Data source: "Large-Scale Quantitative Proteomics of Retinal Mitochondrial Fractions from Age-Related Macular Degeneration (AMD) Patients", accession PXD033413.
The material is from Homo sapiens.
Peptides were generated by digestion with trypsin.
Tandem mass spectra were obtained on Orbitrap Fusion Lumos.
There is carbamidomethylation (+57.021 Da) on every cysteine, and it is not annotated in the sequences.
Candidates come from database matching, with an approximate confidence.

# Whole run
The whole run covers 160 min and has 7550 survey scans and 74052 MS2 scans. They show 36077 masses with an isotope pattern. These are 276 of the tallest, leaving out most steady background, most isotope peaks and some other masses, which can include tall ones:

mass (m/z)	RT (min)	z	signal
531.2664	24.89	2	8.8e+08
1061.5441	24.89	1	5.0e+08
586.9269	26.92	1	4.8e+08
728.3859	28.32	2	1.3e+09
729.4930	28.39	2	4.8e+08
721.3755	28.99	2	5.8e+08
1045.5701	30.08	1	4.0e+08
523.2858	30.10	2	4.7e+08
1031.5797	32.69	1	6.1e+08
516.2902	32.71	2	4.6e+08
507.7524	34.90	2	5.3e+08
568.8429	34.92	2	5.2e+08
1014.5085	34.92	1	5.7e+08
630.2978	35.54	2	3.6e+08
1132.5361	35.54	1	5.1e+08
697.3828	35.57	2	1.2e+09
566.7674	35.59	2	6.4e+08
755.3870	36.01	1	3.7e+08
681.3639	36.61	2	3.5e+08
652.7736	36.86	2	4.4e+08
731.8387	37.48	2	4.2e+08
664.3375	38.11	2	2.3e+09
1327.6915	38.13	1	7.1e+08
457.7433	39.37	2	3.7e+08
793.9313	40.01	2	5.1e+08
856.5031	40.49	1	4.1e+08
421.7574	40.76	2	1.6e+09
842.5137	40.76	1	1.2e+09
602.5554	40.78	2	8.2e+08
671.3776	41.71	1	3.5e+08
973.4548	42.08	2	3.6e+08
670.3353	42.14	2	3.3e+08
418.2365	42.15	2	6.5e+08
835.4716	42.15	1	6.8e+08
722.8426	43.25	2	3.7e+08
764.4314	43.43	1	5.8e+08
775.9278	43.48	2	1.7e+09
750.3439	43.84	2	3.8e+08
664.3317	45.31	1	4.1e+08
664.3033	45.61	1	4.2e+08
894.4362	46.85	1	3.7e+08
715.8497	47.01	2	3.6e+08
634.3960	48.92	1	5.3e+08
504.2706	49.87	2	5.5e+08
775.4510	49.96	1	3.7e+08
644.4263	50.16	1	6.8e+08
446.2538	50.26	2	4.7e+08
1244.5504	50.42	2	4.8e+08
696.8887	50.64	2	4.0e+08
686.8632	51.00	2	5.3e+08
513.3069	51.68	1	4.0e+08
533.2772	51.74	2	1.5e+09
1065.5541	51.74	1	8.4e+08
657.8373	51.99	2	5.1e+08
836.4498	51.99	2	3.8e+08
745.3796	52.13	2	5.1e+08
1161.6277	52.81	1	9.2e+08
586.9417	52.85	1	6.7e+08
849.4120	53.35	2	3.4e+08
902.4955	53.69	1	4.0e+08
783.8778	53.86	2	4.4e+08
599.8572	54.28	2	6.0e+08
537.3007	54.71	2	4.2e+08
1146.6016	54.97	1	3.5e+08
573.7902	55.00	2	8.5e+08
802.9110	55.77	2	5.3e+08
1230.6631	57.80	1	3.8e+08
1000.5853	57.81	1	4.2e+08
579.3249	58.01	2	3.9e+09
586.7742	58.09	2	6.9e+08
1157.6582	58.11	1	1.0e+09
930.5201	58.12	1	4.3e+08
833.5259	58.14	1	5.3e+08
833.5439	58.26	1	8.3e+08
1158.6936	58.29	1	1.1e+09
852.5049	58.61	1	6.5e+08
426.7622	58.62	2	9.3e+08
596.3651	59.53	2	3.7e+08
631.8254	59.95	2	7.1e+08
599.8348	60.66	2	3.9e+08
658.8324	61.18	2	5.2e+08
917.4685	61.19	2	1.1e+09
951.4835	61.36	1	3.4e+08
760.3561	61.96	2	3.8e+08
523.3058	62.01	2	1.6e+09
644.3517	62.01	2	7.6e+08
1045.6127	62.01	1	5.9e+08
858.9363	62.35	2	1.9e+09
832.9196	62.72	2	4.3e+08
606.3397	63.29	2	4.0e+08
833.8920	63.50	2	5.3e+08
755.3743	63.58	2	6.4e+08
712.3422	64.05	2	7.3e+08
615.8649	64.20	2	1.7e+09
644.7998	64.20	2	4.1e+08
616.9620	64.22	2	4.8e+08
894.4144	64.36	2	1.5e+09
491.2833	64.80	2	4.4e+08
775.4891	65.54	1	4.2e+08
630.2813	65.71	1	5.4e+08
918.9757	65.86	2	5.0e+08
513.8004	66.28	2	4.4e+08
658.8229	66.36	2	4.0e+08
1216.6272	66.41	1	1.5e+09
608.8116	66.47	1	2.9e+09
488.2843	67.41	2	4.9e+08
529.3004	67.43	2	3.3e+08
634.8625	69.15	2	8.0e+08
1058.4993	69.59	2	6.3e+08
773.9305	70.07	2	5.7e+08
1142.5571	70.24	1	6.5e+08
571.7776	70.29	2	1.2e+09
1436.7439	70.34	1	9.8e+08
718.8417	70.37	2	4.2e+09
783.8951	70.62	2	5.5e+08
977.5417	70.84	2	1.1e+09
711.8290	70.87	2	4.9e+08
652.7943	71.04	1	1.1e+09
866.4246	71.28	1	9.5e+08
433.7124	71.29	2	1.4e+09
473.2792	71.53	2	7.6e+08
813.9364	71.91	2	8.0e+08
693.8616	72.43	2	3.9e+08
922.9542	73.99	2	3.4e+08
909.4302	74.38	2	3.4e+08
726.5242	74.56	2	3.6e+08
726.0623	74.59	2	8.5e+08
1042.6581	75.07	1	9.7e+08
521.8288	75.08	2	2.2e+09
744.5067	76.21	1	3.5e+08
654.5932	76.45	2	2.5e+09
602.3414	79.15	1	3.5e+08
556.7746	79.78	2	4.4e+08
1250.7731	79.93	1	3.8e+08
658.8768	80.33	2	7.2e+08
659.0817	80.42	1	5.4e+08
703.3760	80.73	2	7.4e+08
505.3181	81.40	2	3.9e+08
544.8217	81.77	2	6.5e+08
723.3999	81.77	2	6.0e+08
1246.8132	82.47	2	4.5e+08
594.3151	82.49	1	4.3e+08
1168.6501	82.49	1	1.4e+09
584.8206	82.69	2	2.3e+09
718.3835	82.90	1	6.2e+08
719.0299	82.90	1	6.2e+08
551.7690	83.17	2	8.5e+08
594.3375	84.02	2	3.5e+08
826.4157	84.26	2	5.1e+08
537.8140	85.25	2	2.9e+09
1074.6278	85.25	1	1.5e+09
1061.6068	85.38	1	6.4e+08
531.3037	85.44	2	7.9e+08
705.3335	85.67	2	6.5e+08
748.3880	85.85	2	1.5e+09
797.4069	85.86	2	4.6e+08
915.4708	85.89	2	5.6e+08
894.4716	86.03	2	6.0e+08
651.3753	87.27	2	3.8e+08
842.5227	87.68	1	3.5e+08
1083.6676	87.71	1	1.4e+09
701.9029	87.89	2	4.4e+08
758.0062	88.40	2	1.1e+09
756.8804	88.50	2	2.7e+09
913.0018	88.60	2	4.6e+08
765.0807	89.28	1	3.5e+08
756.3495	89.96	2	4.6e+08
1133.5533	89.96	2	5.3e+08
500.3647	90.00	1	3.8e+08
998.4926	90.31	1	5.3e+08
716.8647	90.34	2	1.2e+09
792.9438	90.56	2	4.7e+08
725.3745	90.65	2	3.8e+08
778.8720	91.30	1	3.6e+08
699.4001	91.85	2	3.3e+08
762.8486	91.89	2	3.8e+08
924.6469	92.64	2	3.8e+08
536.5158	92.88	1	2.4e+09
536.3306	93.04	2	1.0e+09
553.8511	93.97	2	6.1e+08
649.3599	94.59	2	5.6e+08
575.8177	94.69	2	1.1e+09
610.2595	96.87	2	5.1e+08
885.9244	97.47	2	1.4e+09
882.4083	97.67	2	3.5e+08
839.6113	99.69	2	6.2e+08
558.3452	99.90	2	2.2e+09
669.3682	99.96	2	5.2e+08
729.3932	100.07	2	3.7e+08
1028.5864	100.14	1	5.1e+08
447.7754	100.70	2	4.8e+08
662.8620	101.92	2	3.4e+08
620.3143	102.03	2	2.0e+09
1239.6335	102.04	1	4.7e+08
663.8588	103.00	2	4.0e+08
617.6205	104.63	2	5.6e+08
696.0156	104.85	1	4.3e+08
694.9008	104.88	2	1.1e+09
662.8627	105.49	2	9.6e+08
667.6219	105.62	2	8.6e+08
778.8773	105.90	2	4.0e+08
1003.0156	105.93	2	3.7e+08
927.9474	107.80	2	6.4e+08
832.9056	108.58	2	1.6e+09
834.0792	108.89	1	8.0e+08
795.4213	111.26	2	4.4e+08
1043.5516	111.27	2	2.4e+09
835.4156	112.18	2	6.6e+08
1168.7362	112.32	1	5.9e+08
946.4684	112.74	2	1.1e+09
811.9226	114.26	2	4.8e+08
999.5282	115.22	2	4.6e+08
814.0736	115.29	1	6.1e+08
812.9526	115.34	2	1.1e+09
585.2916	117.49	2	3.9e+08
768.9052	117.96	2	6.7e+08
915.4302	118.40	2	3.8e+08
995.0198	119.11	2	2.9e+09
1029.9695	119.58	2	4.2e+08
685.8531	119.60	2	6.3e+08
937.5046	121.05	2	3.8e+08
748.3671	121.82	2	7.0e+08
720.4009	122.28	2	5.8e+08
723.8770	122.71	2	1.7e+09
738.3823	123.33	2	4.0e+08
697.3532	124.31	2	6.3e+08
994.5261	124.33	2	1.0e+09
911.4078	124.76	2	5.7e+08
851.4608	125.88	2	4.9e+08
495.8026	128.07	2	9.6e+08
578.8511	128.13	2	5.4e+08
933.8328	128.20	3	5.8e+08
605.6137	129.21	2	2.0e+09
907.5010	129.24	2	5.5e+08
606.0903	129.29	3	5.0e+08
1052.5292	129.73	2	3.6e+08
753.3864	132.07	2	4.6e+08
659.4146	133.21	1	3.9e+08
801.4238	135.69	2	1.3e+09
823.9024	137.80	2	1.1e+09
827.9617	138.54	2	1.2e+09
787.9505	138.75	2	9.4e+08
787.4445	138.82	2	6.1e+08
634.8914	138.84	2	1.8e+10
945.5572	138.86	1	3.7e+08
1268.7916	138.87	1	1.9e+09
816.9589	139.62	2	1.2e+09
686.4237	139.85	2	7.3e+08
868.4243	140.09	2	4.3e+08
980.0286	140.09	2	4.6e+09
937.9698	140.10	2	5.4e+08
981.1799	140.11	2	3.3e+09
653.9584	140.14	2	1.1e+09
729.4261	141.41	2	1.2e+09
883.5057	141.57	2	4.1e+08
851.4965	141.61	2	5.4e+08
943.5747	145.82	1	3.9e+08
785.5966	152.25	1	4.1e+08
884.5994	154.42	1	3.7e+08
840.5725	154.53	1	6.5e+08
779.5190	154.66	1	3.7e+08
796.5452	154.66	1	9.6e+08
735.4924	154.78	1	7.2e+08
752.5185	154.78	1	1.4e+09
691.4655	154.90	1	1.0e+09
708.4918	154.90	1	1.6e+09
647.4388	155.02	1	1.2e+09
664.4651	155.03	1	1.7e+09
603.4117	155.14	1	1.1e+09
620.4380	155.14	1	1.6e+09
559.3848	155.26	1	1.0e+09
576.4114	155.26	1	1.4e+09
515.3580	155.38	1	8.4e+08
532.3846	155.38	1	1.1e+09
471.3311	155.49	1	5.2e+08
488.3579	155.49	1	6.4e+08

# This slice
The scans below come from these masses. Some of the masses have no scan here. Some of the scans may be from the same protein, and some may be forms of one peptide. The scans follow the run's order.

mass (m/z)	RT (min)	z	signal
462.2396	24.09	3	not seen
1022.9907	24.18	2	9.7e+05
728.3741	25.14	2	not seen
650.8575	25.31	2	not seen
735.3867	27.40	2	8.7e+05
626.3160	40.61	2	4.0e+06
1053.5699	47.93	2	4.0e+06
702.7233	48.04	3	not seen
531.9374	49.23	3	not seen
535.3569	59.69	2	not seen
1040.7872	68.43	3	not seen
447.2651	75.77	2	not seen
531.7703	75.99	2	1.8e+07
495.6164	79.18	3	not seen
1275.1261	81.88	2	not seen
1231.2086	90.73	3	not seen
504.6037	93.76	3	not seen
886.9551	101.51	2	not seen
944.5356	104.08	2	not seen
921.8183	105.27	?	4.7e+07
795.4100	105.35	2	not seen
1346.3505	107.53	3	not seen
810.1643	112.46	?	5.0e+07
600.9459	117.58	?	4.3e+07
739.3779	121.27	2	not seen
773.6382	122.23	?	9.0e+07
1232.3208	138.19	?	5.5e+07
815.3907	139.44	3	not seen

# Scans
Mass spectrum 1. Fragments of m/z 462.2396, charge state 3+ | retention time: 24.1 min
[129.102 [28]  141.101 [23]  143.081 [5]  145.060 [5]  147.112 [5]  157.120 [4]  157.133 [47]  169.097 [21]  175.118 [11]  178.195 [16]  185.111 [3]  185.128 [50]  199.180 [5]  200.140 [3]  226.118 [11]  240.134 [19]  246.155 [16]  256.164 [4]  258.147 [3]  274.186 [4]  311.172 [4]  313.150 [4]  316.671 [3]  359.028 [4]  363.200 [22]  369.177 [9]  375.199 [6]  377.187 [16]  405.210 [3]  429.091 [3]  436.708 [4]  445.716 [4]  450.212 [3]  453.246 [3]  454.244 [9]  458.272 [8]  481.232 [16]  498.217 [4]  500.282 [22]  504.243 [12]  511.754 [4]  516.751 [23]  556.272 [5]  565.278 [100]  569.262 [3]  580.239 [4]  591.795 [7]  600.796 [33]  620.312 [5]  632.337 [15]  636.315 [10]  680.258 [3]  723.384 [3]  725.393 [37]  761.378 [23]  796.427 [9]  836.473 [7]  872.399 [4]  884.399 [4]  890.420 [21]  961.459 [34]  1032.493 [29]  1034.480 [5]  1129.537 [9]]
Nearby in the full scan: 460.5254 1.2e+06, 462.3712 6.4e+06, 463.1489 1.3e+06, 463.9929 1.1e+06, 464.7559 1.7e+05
Peak identities: 175.12 y1; 246.16 y2; 375.20 y3; 504.24 y4; 632.34 y5; 316.67 y5²⁺; 761.38 y6; 890.42 y7; 445.72 y7²⁺; 961.46 y8; 481.23 y8²⁺; 1032.49 y9; 516.75 y9²⁺; 1129.54 y10; 565.28 y10²⁺; 377.19 y10³⁺; 600.80 y11²⁺; 636.32 y12²⁺; 185.13 b2; 256.16 b3; 436.71 y7-H2O²⁺; 556.27 y10-H2O²⁺; 591.80 y11-H2O²⁺; 157.13 a2; 141.10 int AP-CO; 143.08 int AA; 169.10 int AP; 240.13 int AAP; 311.17 int AAPA; 369.18 int PAAE; 498.22 int PAAEE
Candidate peptides: {"LAAPAAEEKEEAR": "firm, 99%"}
Protein: Large neutral amino acids transporter small subunit 1 (SLC7A5, Q01650)

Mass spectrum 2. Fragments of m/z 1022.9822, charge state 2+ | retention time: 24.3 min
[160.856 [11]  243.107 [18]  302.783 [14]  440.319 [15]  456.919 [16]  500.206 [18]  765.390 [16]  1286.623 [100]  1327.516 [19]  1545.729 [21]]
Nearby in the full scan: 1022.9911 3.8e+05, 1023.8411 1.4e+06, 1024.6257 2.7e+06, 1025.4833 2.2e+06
Peak identities: 1286.62 y10; 1545.73 y12; 243.11 b2; 500.21 b4
Candidate peptides: {"NQEQMKPLEEKQEEER": "tentative, 60%"}
Protein: 26S proteasome regulatory subunit 4 (PSMC1, P62191), if the peptide is right

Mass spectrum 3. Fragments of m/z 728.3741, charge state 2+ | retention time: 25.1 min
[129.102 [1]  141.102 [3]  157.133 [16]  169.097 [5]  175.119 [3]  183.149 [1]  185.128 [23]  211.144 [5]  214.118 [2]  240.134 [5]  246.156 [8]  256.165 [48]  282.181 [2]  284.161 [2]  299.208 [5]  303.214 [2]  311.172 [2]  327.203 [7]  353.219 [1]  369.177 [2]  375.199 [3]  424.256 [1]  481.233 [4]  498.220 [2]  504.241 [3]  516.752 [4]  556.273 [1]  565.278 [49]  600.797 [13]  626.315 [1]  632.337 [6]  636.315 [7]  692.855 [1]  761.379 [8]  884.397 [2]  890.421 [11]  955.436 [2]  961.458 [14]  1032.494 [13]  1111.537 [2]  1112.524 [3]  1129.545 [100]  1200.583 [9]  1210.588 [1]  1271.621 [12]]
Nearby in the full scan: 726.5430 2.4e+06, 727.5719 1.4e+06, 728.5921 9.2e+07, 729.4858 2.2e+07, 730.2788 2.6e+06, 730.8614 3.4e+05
Relative to scan 1, the neutral mass is about 71.04 Da heavier. Shared peaks include that scan's y8, y8²⁺, y9, y9²⁺, y10, y10²⁺, y11²⁺ and y12²⁺. Moved by the same mass: scan 1's b2 to 256.17 (b3 here), b3 to 327.20 (b4 here).
Peak identities: 175.12 y1; 246.16 y2; 375.20 y3; 504.24 y4; 632.34 y5; 761.38 y6; 890.42 y7; 961.46 y8; 481.23 y8²⁺; 1032.49 y9; 516.75 y9²⁺; 1129.55 y10; 565.28 y10²⁺; 1200.58 y11; 600.80 y11²⁺; 1271.62 y12; 636.32 y12²⁺; 692.86 y13²⁺; 185.13 b2; 256.17 b3; 327.20 b4; 424.26 b5; 1210.59 b12; 1111.54 y10-H2O; 1112.52 y10-NH3; 556.27 y10-H2O²⁺; 157.13 a2; 299.21 a4; 141.10 int AP-CO; 169.10 int AP; 240.13 int AAP; 311.17 int AAPA; 353.22 int LAAP; 369.18 int PAAE; 498.22 int PAAEE; 626.32 int PAAEEK
Candidate peptides: {"ALAAPAAEEKEEAR": "firm, 99%"}
Protein: Large neutral amino acids transporter small subunit 1 (SLC7A5, Q01650)

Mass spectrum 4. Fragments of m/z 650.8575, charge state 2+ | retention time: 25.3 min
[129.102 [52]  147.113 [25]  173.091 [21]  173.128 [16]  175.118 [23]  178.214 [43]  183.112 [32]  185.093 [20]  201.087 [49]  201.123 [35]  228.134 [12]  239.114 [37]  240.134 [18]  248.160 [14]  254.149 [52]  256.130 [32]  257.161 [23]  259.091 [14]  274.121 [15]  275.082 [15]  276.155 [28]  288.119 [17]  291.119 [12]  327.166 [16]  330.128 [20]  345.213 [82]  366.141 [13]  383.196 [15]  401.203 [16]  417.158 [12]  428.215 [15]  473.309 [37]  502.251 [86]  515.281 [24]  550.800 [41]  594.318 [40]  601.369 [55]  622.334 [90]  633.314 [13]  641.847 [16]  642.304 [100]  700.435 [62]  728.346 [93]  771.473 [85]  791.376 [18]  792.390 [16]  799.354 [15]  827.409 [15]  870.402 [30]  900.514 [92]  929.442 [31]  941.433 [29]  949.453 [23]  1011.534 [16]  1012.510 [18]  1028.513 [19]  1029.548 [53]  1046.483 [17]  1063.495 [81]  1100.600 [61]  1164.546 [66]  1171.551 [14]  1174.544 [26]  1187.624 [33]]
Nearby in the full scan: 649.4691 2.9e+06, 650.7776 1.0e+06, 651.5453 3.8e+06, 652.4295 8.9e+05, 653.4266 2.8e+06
Peak identities: 147.11 y1; 248.16 y2; 345.21 y3; 473.31 y4; 601.37 y5; 700.44 y6; 771.47 y7; 900.51 y8; 1029.55 y9; 515.28 y9²⁺; 1100.60 y10; 550.80 y10²⁺; 1187.62 y11; 594.32 y11²⁺; 201.12 b2; 401.20 b4; 129.10 y1-H2O; 1011.53 y9-H2O; 183.11 b2-H2O; 254.15 b3-H2O; 383.20 b4-H2O; 173.13 a2; 641.85 precursor-H2O²⁺; 173.09 int AE-CO; 201.09 int AE; 228.13 int VQ; 257.16 int QK; 259.09 int EE; 288.12 int SAE; 330.13 int AEE; 417.16 int SAEE; 428.22 int EAVQ
Candidate peptides: {"LSAEEAVQKPTK": "firm, 99%"}
Protein: Neurobeachin-like protein 1 (NBEAL1, Q6ZS30)

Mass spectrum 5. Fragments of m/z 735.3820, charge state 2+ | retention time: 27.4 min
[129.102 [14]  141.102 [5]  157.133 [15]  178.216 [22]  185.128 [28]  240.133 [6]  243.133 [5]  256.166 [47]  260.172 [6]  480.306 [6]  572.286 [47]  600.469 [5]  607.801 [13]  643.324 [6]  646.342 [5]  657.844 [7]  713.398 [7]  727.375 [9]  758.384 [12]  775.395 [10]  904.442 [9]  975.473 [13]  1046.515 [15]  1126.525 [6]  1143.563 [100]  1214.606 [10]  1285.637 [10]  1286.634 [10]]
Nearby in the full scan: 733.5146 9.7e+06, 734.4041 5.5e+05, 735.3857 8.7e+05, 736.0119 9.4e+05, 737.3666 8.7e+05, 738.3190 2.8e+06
Relative to scan 3, the neutral mass is about 14.02 Da heavier. Shared peaks include scan 3's b2 and b3. Moved by the same mass: scan 3's y2 to 260.17, y6 to 775.40, y7 to 904.44, y8 to 975.47, y9 to 1046.52.
Peak identities: 260.17 y2; 775.40 y6; 904.44 y7; 975.47 y8; 1046.52 y9; 1143.56 y10; 572.29 y10²⁺; 1214.61 y11; 607.80 y11²⁺; 1285.64 y12; 643.32 y12²⁺; 185.13 b2; 256.17 b3; 157.13 a2; 240.13 int AAP; 1286.63 y12 M+1
Candidate peptides: {"ALAAPAAEEKEEAR(+14.02)": "tentative, 50%", "ALAAPAAEEKE(+14.02)EAR": "speculative, 15%", "ALAAPAAEEKEE(+14.02)AR": "speculative, 15%"}
The doubt is over which residue is modified.
Protein: Large neutral amino acids transporter small subunit 1 (SLC7A5, Q01650), if the peptide is right

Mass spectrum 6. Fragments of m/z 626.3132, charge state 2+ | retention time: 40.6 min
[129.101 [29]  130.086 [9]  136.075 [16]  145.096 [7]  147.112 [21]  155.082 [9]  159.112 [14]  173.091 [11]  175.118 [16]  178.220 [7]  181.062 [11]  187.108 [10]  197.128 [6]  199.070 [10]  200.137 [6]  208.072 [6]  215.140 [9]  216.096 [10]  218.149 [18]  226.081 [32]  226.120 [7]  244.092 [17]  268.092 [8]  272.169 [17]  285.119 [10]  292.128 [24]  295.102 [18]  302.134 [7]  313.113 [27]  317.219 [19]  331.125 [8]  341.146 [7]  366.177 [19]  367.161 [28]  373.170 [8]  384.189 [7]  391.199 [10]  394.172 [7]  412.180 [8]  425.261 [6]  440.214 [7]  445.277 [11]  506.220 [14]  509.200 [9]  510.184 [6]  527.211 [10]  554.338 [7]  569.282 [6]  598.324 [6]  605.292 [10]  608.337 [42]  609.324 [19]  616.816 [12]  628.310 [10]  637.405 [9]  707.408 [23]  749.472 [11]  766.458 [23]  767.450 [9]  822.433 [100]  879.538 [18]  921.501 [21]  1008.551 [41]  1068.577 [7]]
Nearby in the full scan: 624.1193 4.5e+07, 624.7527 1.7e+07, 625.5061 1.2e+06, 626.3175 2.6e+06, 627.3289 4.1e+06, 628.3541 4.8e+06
Peak identities: 147.11 y1; 218.15 y2; 317.22 y3; 445.28 y4; 608.34 y5; 707.41 y6; 822.43 y7; 921.50 y8; 244.09 b2; 331.13 b3; 129.10 y1-H2O; 130.09 y1-NH3; 200.14 y2-H2O; 226.08 b2-H2O; 313.11 b3-H2O; 412.18 b4-H2O; 527.21 b5-H2O; 216.10 a2; 159.11 int SV-CO; 187.11 int SV; 292.13 int YQ; 302.13 int SVD; 391.20 int VYQ; 506.22 int DVYQ; 136.08 immonium Y
Candidate peptides: {"ENSVDVYQVAK": "firm, 99%"}
Protein: Receptor-type tyrosine-protein phosphatase zeta (PTPRZ1, P23471)

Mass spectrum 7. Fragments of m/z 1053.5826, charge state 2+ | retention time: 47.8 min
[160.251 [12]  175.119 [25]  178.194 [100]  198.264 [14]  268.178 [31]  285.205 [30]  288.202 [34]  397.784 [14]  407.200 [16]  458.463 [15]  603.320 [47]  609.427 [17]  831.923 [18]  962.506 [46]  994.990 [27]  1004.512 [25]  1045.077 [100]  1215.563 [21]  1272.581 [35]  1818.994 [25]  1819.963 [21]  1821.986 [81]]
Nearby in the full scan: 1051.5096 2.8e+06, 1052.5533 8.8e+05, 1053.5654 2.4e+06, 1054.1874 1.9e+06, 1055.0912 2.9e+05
Peak identities: 175.12 y1; 288.20 y2; 1215.56 y10; 1272.58 y11; 1821.99 y16; 285.21 b2; 1818.99 b16; 268.18 b2-NH3; 1045.08 precursor-NH3²⁺
Candidate peptides: {"KRPIILIGPQNCGQNELR": "good, 90%"}
Protein: Protein PALS1 (PALS1, Q8N3R9)

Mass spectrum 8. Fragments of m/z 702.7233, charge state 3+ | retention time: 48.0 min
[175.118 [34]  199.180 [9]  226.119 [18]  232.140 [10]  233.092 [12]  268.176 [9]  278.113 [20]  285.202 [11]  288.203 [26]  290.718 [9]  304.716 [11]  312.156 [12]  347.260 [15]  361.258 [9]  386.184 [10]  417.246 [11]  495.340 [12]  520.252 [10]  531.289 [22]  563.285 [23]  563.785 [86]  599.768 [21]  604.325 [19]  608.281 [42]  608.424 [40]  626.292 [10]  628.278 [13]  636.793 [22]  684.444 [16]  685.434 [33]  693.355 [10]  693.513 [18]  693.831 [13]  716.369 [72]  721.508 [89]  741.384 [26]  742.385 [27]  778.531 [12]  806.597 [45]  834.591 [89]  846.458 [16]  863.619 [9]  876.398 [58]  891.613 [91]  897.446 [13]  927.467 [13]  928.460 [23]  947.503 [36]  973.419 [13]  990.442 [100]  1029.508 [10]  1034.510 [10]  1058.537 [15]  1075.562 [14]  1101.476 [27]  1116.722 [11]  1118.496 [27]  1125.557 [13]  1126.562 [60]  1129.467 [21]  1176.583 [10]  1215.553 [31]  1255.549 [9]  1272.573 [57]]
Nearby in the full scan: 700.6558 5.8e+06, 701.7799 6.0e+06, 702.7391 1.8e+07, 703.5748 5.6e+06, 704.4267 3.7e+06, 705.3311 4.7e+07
The same neutral mass as scan 7, at another charge and at about the same time. Recurring here: scan 7's b2, y1, y2, y10 and y11.
Peak identities: 175.12 y1; 288.20 y2; 417.25 y3; 531.29 y4; 716.37 y6; 876.40 y7; 990.44 y8; 1118.50 y9; 1215.55 y10; 608.28 y10²⁺; 1272.57 y11; 636.79 y11²⁺; 285.20 b2; 495.34 b4; 608.42 b5; 304.72 b5²⁺; 721.51 b6; 361.26 b6²⁺; 834.59 b7; 891.61 b8; 1116.72 b10; 973.42 y8-NH3; 1101.48 y9-NH3; 599.77 y10-NH3²⁺; 1255.55 y11-NH3; 628.28 y11-NH3²⁺; 268.18 b2-NH3; 693.51 a6; 806.60 a7; 863.62 a8; 226.12 int PQ
Candidate peptides: {"KRPIILIGPQNCGQNELR": "firm, 99%"}
Protein: Protein PALS1 (PALS1, Q8N3R9)
Likely co-fragmented peptide: YNPTWHCIVGR, charge 2, m/z 701.84; its peaks: 232.14 y2; 278.11 b2; 604.33 y5; 741.38 y6; 927.47 y7; 1125.56 y9

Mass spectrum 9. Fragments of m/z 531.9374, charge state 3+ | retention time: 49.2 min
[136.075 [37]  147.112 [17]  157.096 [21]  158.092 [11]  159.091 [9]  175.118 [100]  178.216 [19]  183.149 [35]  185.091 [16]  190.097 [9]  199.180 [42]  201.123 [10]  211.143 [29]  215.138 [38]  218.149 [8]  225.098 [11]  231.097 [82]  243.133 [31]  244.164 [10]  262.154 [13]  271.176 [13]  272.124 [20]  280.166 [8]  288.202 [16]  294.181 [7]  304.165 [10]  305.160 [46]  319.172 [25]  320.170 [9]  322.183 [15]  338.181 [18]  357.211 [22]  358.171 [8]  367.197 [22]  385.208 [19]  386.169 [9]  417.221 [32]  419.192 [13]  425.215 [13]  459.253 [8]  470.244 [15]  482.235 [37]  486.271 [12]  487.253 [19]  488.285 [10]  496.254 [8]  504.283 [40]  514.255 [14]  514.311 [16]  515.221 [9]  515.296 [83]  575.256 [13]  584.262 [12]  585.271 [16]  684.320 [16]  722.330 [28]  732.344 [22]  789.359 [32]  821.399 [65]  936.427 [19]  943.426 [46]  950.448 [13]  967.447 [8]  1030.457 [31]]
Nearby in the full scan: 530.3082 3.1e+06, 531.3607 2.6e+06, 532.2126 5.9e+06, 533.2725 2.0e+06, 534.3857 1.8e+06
Peak identities: 175.12 y1; 262.15 y2; 319.17 y3; 482.24 y4; 943.43 y8; 1030.46 y9; 584.26 y10²⁺; 684.32 y12²⁺; 158.09 y1-NH3; 575.26 y10-H2O²⁺; 199.18 a2; 320.17 int SLH-H2O; 338.18 int SLH; 386.17 int SPNS; 425.22 int SLHS; 136.08 immonium Y
Candidate peptides: {"LLSLHSPNSYYGSR": "firm, 99%"}
Protein: Neurobeachin-like protein 1 (NBEAL1, Q6ZS30)
Likely co-fragmented peptide: SPISNGTFGFDGHTR, charge 3, m/z 531.59; its peaks: 185.09 b2; 385.21 b4; 470.24 y4; 585.27 y5; 732.34 y6; 789.36 y7; 936.43 y8

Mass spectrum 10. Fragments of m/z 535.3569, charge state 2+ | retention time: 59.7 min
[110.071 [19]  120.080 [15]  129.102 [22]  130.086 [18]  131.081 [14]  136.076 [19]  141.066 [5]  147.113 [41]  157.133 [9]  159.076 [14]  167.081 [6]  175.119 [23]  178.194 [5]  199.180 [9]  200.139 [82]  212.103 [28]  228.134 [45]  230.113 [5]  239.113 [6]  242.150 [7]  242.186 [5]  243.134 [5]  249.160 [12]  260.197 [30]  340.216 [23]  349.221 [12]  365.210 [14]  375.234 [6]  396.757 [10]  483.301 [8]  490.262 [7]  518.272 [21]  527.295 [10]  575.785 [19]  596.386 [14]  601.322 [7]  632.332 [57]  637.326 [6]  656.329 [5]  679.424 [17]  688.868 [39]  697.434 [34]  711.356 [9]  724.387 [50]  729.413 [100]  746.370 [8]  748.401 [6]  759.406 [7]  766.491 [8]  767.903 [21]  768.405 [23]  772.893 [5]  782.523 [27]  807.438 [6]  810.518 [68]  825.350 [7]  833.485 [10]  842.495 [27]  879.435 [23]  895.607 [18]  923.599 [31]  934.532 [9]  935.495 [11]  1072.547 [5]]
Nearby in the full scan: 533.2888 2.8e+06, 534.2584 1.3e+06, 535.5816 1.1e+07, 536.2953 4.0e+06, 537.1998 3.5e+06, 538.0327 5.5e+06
Peak identities: 147.11 y1; 260.20 y2; 483.30 b4; 596.39 b5; 697.43 b6; 349.22 b6²⁺; 810.52 b7; 923.60 b8; 129.10 y1-H2O; 130.09 y1-NH3; 242.19 y2-H2O; 679.42 b6-H2O; 340.22 b6-H2O²⁺; 396.76 b7-H2O²⁺; 782.52 a7; 895.61 a8
Candidate peptides: {"RLVNITIIK": "firm, 99%"}
Protein: Integrin beta-4 (ITGB4, P16144)
Likely co-fragmented peptide: LYQQHGAGLFDVTR, charge 3, m/z 535.61; its peaks: 175.12 y1; 375.23 y3; 490.26 y4; 637.33 y5; 807.44 y7; 935.50 y9; 1072.55 y10

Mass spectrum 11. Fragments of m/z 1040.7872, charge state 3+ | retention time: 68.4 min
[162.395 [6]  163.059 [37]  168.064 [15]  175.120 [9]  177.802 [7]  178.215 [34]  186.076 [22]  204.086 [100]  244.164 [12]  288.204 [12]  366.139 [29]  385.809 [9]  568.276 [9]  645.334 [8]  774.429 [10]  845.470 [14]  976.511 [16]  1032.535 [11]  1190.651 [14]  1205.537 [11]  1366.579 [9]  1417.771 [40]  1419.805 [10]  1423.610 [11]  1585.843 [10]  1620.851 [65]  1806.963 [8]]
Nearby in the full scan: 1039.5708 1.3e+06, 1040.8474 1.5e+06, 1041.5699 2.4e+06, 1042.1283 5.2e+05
Peak identities: 244.16 y2; 774.43 y7; 845.47 y8; 976.51 y9; 1190.65 y11; 168.06 oxonium HexNAc-2H2O; 186.08 oxonium HexNAc-H2O; 204.09 oxonium HexNAc; 366.14 oxonium HexHexNAc; 1417.77 Y0; 1620.85 Y1
Candidate peptides: {"N(+1702.58)LTLMATTSQLPK": "good, 90%"}
Protein: Lysosomal acid phosphatase (ACP2, P11117)

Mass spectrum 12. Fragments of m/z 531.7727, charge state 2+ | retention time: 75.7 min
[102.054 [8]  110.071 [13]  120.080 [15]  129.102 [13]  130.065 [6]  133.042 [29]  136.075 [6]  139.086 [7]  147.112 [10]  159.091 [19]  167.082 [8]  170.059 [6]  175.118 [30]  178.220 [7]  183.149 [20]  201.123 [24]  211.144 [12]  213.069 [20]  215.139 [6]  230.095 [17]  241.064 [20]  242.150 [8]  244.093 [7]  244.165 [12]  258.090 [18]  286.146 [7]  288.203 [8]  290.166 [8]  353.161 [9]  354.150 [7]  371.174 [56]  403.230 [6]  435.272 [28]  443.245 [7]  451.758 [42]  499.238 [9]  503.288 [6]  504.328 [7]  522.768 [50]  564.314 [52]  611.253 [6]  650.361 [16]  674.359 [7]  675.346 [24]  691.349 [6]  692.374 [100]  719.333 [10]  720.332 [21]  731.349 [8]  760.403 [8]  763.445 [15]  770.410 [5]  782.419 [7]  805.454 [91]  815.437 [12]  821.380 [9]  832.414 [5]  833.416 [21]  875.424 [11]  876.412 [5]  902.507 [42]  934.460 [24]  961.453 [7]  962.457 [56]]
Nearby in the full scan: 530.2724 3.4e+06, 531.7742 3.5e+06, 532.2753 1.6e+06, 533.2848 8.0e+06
Peak identities: no assignments
Candidate peptides: none found

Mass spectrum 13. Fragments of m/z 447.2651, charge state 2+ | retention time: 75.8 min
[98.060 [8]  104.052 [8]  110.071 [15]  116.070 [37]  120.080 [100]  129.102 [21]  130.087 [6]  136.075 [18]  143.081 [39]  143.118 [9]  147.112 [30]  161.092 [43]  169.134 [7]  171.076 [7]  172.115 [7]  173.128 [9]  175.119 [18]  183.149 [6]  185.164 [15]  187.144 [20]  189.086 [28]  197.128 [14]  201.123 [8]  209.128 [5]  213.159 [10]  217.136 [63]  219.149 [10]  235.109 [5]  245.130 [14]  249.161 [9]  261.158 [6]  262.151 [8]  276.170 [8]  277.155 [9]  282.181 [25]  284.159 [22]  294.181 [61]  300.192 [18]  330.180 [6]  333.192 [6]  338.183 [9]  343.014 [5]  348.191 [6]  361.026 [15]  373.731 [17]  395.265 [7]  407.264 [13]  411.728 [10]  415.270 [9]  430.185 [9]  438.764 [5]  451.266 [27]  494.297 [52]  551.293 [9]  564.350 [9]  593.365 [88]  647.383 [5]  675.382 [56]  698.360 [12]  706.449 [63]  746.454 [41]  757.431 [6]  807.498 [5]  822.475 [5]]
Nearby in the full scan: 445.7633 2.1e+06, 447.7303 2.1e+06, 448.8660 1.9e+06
Peak identities: 175.12 y1; 338.18 y2; 451.27 y3; 564.35 y4; 647.38 y5; 746.45 y6; 373.73 y6²⁺; 330.18 b3; 219.15 a2; 120.08 immonium F; 136.08 immonium Y
Candidate peptides: {"FVT(-18.01)LLYR": "fair, 75%"}
Protein: Lysosomal acid phosphatase (ACP2, P11117), if the peptide is right

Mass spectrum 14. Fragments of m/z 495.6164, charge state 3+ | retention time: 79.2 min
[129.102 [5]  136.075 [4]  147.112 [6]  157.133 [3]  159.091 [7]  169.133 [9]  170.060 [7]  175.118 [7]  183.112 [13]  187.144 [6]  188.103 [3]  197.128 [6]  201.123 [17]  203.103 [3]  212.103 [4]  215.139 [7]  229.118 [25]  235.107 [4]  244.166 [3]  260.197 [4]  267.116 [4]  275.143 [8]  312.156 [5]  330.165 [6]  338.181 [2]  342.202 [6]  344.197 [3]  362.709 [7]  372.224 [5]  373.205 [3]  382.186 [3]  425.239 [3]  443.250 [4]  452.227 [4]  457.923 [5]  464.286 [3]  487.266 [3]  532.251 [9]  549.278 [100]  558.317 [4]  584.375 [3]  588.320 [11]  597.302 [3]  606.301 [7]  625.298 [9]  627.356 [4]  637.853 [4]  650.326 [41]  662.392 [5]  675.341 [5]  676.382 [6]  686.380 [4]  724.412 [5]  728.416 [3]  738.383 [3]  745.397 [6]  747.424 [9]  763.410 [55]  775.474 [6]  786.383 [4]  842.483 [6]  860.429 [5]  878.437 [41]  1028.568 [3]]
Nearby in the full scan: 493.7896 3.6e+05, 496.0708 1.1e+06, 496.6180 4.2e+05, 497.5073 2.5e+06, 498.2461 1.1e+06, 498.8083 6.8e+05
Peak identities: 147.11 y1; 260.20 y2; 842.48 y7; 1028.57 y8; 588.32 y9²⁺; 637.85 y10²⁺; 686.38 y11²⁺; 457.92 y11³⁺; 129.10 y1-H2O; 159.09 immonium W
Candidate peptides: {"IPVFWSQRPNLK": "good, 90%"}
Protein: Phosphatidylinositol-3-phosphatase SAC1 (SACM1L, Q9NTJ5)

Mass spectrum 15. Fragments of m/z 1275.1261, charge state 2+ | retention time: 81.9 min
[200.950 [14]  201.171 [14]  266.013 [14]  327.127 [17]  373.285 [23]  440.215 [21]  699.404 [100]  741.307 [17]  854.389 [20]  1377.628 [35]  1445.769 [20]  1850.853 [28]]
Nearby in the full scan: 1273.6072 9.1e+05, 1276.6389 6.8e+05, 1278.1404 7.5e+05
Peak identities: 373.29 y3; 699.40 y6; 741.31 b6; 854.39 b7; 1377.63 b12; 1850.85 b16; 440.22 int PNDL
Candidate peptides: {"SCENIHLHSEAVLCTVPNDLLK": "tentative, 60%"}
Protein: Hepatocyte growth factor receptor (MET, P08581), if the peptide is right

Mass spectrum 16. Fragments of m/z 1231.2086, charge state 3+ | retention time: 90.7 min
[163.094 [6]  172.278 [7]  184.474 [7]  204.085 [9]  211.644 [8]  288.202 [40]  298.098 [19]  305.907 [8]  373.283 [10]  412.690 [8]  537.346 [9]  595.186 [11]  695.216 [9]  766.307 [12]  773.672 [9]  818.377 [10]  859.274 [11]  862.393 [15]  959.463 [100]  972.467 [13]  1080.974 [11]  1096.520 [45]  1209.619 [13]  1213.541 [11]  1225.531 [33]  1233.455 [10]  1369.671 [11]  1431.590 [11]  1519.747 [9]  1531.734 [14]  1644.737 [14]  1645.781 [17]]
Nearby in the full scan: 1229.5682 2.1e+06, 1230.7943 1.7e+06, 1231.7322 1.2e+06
Peak identities: 288.20 y2; 959.46 y8; 1096.52 y9; 1209.62 y10; 298.10 b2; 595.19 b4; 766.31 b12²⁺
Candidate peptides: {"CHCHQQSLYTDTICEINYSAIHPGLCEDLR at M+1": "fair, 80%", "CHCHQQSLYTDTICEIN(+0.98)YSAIHPGLCEDLR": "speculative, 5%"}
Either deamidation, or the instrument picked a heavier isotope.
Protein: Integrin beta-4 (ITGB4, P16144)

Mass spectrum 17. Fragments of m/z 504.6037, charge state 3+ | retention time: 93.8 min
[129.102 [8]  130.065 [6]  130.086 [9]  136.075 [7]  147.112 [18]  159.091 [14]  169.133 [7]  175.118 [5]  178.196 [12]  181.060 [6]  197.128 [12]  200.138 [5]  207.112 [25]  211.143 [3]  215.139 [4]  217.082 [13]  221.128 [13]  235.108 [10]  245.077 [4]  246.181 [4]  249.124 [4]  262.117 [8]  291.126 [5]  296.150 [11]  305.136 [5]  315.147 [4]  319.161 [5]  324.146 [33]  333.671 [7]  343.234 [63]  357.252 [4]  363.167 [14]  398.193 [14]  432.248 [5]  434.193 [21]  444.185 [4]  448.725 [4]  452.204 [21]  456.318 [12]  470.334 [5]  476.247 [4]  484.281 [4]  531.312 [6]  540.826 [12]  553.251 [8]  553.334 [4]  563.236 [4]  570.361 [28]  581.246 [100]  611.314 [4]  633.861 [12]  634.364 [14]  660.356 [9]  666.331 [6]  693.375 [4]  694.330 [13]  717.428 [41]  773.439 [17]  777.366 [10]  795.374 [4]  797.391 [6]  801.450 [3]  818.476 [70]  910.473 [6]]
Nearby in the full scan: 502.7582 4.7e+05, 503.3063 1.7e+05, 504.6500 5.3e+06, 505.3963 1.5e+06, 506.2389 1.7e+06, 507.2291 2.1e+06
Peak identities: 147.11 y1; 246.18 y2; 343.23 y3; 456.32 y4; 570.36 y5; 717.43 y6; 818.48 y7; 324.15 b2; 452.20 b3; 581.25 b4; 291.13 b4²⁺; 694.33 b5; 795.37 b6; 398.19 b6²⁺; 129.10 y1-H2O; 130.09 y1-NH3; 553.33 y5-NH3; 801.45 y7-NH3; 434.19 b3-H2O; 563.24 b4-H2O; 777.37 b6-H2O; 296.15 a2; 553.25 a4; 666.33 a5; 169.13 int PV-CO; 197.13 int PV; 211.14 int LP; 215.14 int IT; 221.13 int TF-CO; 249.12 int TF; 262.12 int FN; 315.15 int WQ; 363.17 int TFN; 444.19 int WQE; 476.25 int ITFN; 159.09 immonium W
Candidate peptides: {"HWQEITFNLPVK": "firm, 99%"}
Protein: Dolichyl pyrophosphate Man9GlcNAc2 alpha-1,3-glucosyltransferase (ALG6, Q9Y672)

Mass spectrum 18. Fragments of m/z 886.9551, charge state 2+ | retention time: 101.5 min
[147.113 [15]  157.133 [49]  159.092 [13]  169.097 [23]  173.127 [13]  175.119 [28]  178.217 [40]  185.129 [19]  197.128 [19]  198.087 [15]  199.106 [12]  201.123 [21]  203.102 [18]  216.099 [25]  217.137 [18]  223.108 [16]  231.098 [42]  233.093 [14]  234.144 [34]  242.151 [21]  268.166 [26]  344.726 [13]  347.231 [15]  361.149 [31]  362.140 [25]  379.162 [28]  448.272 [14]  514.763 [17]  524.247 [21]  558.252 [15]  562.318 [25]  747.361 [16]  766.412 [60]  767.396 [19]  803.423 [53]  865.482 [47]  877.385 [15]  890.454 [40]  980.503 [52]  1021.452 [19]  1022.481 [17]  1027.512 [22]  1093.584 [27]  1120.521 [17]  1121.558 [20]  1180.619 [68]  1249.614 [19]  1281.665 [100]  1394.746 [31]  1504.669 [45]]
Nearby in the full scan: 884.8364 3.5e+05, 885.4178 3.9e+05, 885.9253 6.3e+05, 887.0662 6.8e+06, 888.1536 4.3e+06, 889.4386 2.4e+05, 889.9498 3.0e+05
Peak identities: 147.11 y1; 234.14 y2; 347.23 y3; 448.27 y4; 562.32 y5; 766.41 y7; 865.48 y8; 980.50 y9; 1093.58 y10; 1180.62 y11; 1281.67 y12; 1394.75 y13; 379.16 b3; 233.09 b2-H2O; 361.15 b3-H2O; 362.14 b3-NH3; 223.11 a2; 173.13 int SL-CO; 198.09 int SQ-H2O; 201.12 int SL; 216.10 int SQ; 242.15 int QL
Candidate peptides: {"YSQLTSLDVGFNTISK": "firm, 99%"}
Protein: Toll-like receptor 3 (TLR3, O15455)

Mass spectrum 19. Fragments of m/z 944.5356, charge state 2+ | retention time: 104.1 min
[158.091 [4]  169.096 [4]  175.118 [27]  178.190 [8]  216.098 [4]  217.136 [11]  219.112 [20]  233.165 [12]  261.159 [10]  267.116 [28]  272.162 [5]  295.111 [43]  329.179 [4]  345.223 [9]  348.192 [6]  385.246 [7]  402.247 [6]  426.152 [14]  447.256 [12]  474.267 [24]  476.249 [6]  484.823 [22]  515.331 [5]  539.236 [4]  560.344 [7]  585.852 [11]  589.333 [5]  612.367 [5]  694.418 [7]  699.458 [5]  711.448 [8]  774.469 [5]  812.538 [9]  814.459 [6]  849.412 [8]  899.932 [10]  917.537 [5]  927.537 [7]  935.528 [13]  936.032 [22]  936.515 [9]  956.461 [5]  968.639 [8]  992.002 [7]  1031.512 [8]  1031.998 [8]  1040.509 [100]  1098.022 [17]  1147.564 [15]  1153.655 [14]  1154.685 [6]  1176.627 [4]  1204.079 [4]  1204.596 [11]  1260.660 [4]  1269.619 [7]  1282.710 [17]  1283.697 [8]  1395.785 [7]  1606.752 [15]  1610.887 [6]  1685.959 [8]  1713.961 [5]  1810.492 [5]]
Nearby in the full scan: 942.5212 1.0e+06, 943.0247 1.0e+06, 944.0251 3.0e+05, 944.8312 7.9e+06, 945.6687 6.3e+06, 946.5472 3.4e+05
Peak identities: 175.12 y1; 402.25 y3; 515.33 y4; 699.46 y6; 812.54 y7; 968.64 y8; 484.82 y8²⁺; 585.85 y10²⁺; 814.46 y14²⁺; 261.16 b2; 348.19 b3; 476.25 b4; 589.33 b5; 1260.66 b11; 1713.96 b15; 158.09 y1-NH3; 1153.66 y10-NH3; 1282.71 y11-NH3; 1395.79 y12-NH3; 1610.89 y14-NH3; 233.17 a2; 1685.96 a15; 935.53 precursor-H2O²⁺; 936.03 precursor-NH3²⁺
Candidate peptides: {"FLSQIESDRLALLQVR": "firm, 99%"}
Protein: Hexokinase-1 (HK1, P19367) (or a close relative)
Likely co-fragmented peptide: YMMIVDPAISSSGPAGSYRPYDEGLR, charge 3, m/z 944.78; its peaks: 295.11 b2; 345.22 y3; 426.15 b3; 474.27 y4; 539.24 b4; 849.41 y7

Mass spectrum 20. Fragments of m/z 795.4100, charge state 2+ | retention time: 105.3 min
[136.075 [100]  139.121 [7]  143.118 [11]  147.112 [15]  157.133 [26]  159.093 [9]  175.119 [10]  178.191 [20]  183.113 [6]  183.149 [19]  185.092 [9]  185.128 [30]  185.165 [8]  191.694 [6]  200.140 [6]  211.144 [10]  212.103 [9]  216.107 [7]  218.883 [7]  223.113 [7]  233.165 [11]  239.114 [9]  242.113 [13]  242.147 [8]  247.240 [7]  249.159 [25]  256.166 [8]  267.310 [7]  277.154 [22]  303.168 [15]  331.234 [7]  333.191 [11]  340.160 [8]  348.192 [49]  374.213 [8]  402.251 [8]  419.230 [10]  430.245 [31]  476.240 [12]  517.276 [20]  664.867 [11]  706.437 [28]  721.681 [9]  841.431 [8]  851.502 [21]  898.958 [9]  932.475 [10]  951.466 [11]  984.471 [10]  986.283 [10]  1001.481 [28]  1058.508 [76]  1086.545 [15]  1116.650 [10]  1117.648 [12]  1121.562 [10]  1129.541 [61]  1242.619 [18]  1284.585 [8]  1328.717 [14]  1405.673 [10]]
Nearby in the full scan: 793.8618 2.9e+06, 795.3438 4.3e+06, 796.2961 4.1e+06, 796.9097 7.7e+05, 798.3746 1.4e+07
Peak identities: 147.11 y1; 333.19 y2; 430.25 y3; 517.28 y4; 1001.48 y8; 1058.51 y9; 1129.54 y10; 1242.62 y11; 1405.67 y12; 185.13 b2; 348.19 b3; 984.47 y8-NH3; 157.13 a2; 185.09 int SP; 212.10 int PN; 242.15 int LAG; 249.16 int LY-CO; 277.15 int LY; 340.16 int AGPN; 136.08 immonium Y; 159.09 immonium W
Candidate peptides: {"ALYLAGPNCLSPWK": "firm, 99%"}
Protein: Neurobeachin-like protein 1 (NBEAL1, Q6ZS30)

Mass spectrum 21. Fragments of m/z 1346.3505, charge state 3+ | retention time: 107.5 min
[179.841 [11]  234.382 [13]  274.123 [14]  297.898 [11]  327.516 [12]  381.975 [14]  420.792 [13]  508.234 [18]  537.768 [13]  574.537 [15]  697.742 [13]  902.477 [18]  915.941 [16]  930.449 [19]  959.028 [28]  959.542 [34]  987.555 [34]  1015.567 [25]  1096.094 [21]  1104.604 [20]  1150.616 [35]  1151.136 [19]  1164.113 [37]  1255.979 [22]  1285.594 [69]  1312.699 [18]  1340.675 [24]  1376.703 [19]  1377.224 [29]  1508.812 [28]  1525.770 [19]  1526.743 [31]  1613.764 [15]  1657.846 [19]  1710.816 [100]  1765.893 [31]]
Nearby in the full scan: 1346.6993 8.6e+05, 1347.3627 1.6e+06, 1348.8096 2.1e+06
Peak identities: 930.45 y7; 1285.59 y10; 1526.74 y12; 1613.76 y13; 1710.82 y14; 274.12 b2; 508.23 b4; 987.56 b8; 902.48 b17²⁺; 959.03 b18²⁺; 1015.57 b19²⁺; 1164.11 b21²⁺; 1312.70 b24²⁺; 915.94 y15-NH3²⁺; 1340.68 precursor-NH3³⁺
Candidate peptides: {"LCPHPLLRPPPSAAPQAILCHPSLQPEEYMAYVQR": "good, 90%"}
Protein: Protein OS-9 (OS9, Q13438)

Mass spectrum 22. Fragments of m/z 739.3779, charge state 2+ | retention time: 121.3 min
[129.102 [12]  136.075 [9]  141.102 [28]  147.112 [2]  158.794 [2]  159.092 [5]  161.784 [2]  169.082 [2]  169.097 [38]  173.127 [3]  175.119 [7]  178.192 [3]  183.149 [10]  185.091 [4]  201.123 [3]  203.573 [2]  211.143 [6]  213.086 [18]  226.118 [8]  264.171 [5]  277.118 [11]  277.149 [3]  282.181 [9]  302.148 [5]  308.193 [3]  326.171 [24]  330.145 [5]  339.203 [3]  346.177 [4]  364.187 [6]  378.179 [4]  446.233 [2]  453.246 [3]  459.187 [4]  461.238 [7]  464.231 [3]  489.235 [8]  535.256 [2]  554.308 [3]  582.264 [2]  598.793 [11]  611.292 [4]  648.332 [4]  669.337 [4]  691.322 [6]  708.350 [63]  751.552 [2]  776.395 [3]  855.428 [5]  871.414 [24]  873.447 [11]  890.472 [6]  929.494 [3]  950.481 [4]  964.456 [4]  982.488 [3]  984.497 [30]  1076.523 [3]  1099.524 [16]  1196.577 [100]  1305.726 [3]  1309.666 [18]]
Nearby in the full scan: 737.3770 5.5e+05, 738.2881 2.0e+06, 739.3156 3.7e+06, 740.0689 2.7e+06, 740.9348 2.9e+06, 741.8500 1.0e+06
Peak identities: 175.12 y1; 464.23 y4; 611.29 y5; 708.35 y6; 871.41 y7; 984.50 y8; 1099.52 y9; 1196.58 y10; 598.79 y10²⁺; 1309.67 y11; 169.10 b2; 282.18 b3; 691.32 y6-NH3; 264.17 b3-H2O; 141.10 a2; 183.15 int PL-CO; 185.09 int PD-CO; 211.14 int PL; 213.09 int PD; 302.15 int PFG; 326.17 int LPD; 489.24 int PDLY; 136.08 immonium Y
Candidate peptides: {"APLPDLYPFGTMR": "firm, 99%"}
Protein: Probable ATP-dependent RNA helicase DDX17 (DDX17, Q92841)

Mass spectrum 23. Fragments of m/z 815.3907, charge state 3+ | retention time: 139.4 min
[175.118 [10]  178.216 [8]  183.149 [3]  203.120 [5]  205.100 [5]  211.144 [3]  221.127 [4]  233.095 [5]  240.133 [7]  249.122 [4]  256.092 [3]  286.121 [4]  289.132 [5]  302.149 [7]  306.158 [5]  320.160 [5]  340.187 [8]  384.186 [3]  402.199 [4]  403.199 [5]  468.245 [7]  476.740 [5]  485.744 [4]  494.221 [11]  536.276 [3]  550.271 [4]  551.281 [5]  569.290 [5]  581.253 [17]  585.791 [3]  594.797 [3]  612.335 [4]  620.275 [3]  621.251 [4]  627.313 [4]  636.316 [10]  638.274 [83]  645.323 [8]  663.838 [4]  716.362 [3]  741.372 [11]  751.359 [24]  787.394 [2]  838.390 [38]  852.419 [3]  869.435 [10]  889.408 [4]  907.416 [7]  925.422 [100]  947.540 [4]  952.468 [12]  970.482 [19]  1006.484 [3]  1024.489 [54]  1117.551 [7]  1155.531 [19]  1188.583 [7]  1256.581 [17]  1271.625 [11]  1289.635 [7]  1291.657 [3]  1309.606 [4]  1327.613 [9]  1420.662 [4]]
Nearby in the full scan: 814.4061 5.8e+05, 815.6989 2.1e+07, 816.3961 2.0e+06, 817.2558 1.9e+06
Peak identities: 175.12 y1; 306.16 y2; 494.22 y4; 581.25 y5; 638.27 y6; 751.36 y7; 838.39 y8; 925.42 y9; 1024.49 y10; 1155.53 y11; 1256.58 y12; 1327.61 y13; 402.20 b4; 612.34 b6; 741.37 b7; 869.44 b8; 970.48 b9; 485.74 b9²⁺; 1117.55 b10; 1188.58 b11; 594.80 b11²⁺; 1289.64 b12; 645.32 b12²⁺; 289.13 y2-NH3; 621.25 y6-NH3; 907.42 y9-H2O; 1006.48 y10-H2O; 1309.61 y13-H2O; 256.09 b3-H2O; 384.19 b4-H2O; 952.47 b9-H2O; 476.74 b9-H2O²⁺; 550.27 b10-H2O²⁺; 585.79 b11-H2O²⁺; 1271.63 b12-H2O; 636.32 b12-H2O²⁺; 183.15 int PL-CO; 205.10 int TM-CO; 211.14 int PL; 221.13 int TF-CO; 233.10 int TM; 249.12 int TF; 302.15 int TFA-H2O; 320.16 int TFA; 340.19 int PLE; 403.20 int ATMV; 468.25 int PLEQ; 569.29 int PLEQT; 716.36 int PLEQTF
Candidate peptides: {"GSEKPLEQTFATMVSSLGSGMMR": "firm, 99%"}
Protein: Phosphatidylinositol-3-phosphatase SAC1 (SACM1L, Q9NTJ5)

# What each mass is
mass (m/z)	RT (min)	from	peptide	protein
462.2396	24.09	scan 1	LAAPAAEEKEEAR	SLC7A5
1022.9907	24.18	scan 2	NQEQMKPLEEKQEEER (uncertain)	PSMC1, if the peptide is right
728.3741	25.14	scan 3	ALAAPAAEEKEEAR	SLC7A5
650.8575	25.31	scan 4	LSAEEAVQKPTK	NBEAL1
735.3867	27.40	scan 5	ALAAPAAEEKEEAR(+14.02) (uncertain)	SLC7A5, if the peptide is right
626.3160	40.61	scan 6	ENSVDVYQVAK	PTPRZ1
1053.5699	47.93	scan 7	KRPIILIGPQNCGQNELR	PALS1
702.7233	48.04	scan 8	KRPIILIGPQNCGQNELR	PALS1
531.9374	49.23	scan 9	LLSLHSPNSYYGSR	NBEAL1
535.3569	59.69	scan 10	RLVNITIIK	ITGB4
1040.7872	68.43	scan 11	N(+1702.58)LTLMATTSQLPK	ACP2
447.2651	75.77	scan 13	FVT(-18.01)LLYR (uncertain)	ACP2, if the peptide is right
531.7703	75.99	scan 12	unlabelled	-
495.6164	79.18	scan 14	IPVFWSQRPNLK	SACM1L
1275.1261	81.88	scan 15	SCENIHLHSEAVLCTVPNDLLK (uncertain)	MET, if the peptide is right
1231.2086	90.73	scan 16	CHCHQQSLYTDTICEINYSAIHPGLCEDLR at M+1 (uncertain)	ITGB4
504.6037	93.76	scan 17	HWQEITFNLPVK	ALG6
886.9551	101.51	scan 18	YSQLTSLDVGFNTISK	TLR3
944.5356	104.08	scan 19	FLSQIESDRLALLQVR	HK1 (or a close relative)
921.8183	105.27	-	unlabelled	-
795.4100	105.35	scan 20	ALYLAGPNCLSPWK	NBEAL1
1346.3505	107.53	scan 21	LCPHPLLRPPPSAAPQAILCHPSLQPEEYMAYVQR	OS9
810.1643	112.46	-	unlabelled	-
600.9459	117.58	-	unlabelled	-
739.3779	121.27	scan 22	APLPDLYPFGTMR	DDX17
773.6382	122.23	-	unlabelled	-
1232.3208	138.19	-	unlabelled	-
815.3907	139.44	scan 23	GSEKPLEQTFATMVSSLGSGMMR	SACM1L

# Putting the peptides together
- Scans 1 and 3: 2 peptides of Large neutral amino acids transporter small subunit 1 (SLC7A5, Q01650). These scans cover residues 10-23 of its 507 residues. Scan 5 may belong here too.
- Scans 4, 9 and 20: 3 peptides of Neurobeachin-like protein 1 (NBEAL1, Q6ZS30). These scans cover residues 802-815, 1979-1992 and 2285-2296 of its 2694 residues.
- Scans 10 and 16: 2 peptides of Integrin beta-4 (ITGB4, P16144). These scans cover residues 601-630 and 977-985 of its 1822 residues.
- Scans 14 and 23: 2 peptides of Phosphatidylinositol-3-phosphatase SAC1 (SACM1L, Q9NTJ5). These scans cover residues 260-271 and 312-334 of its 587 residues.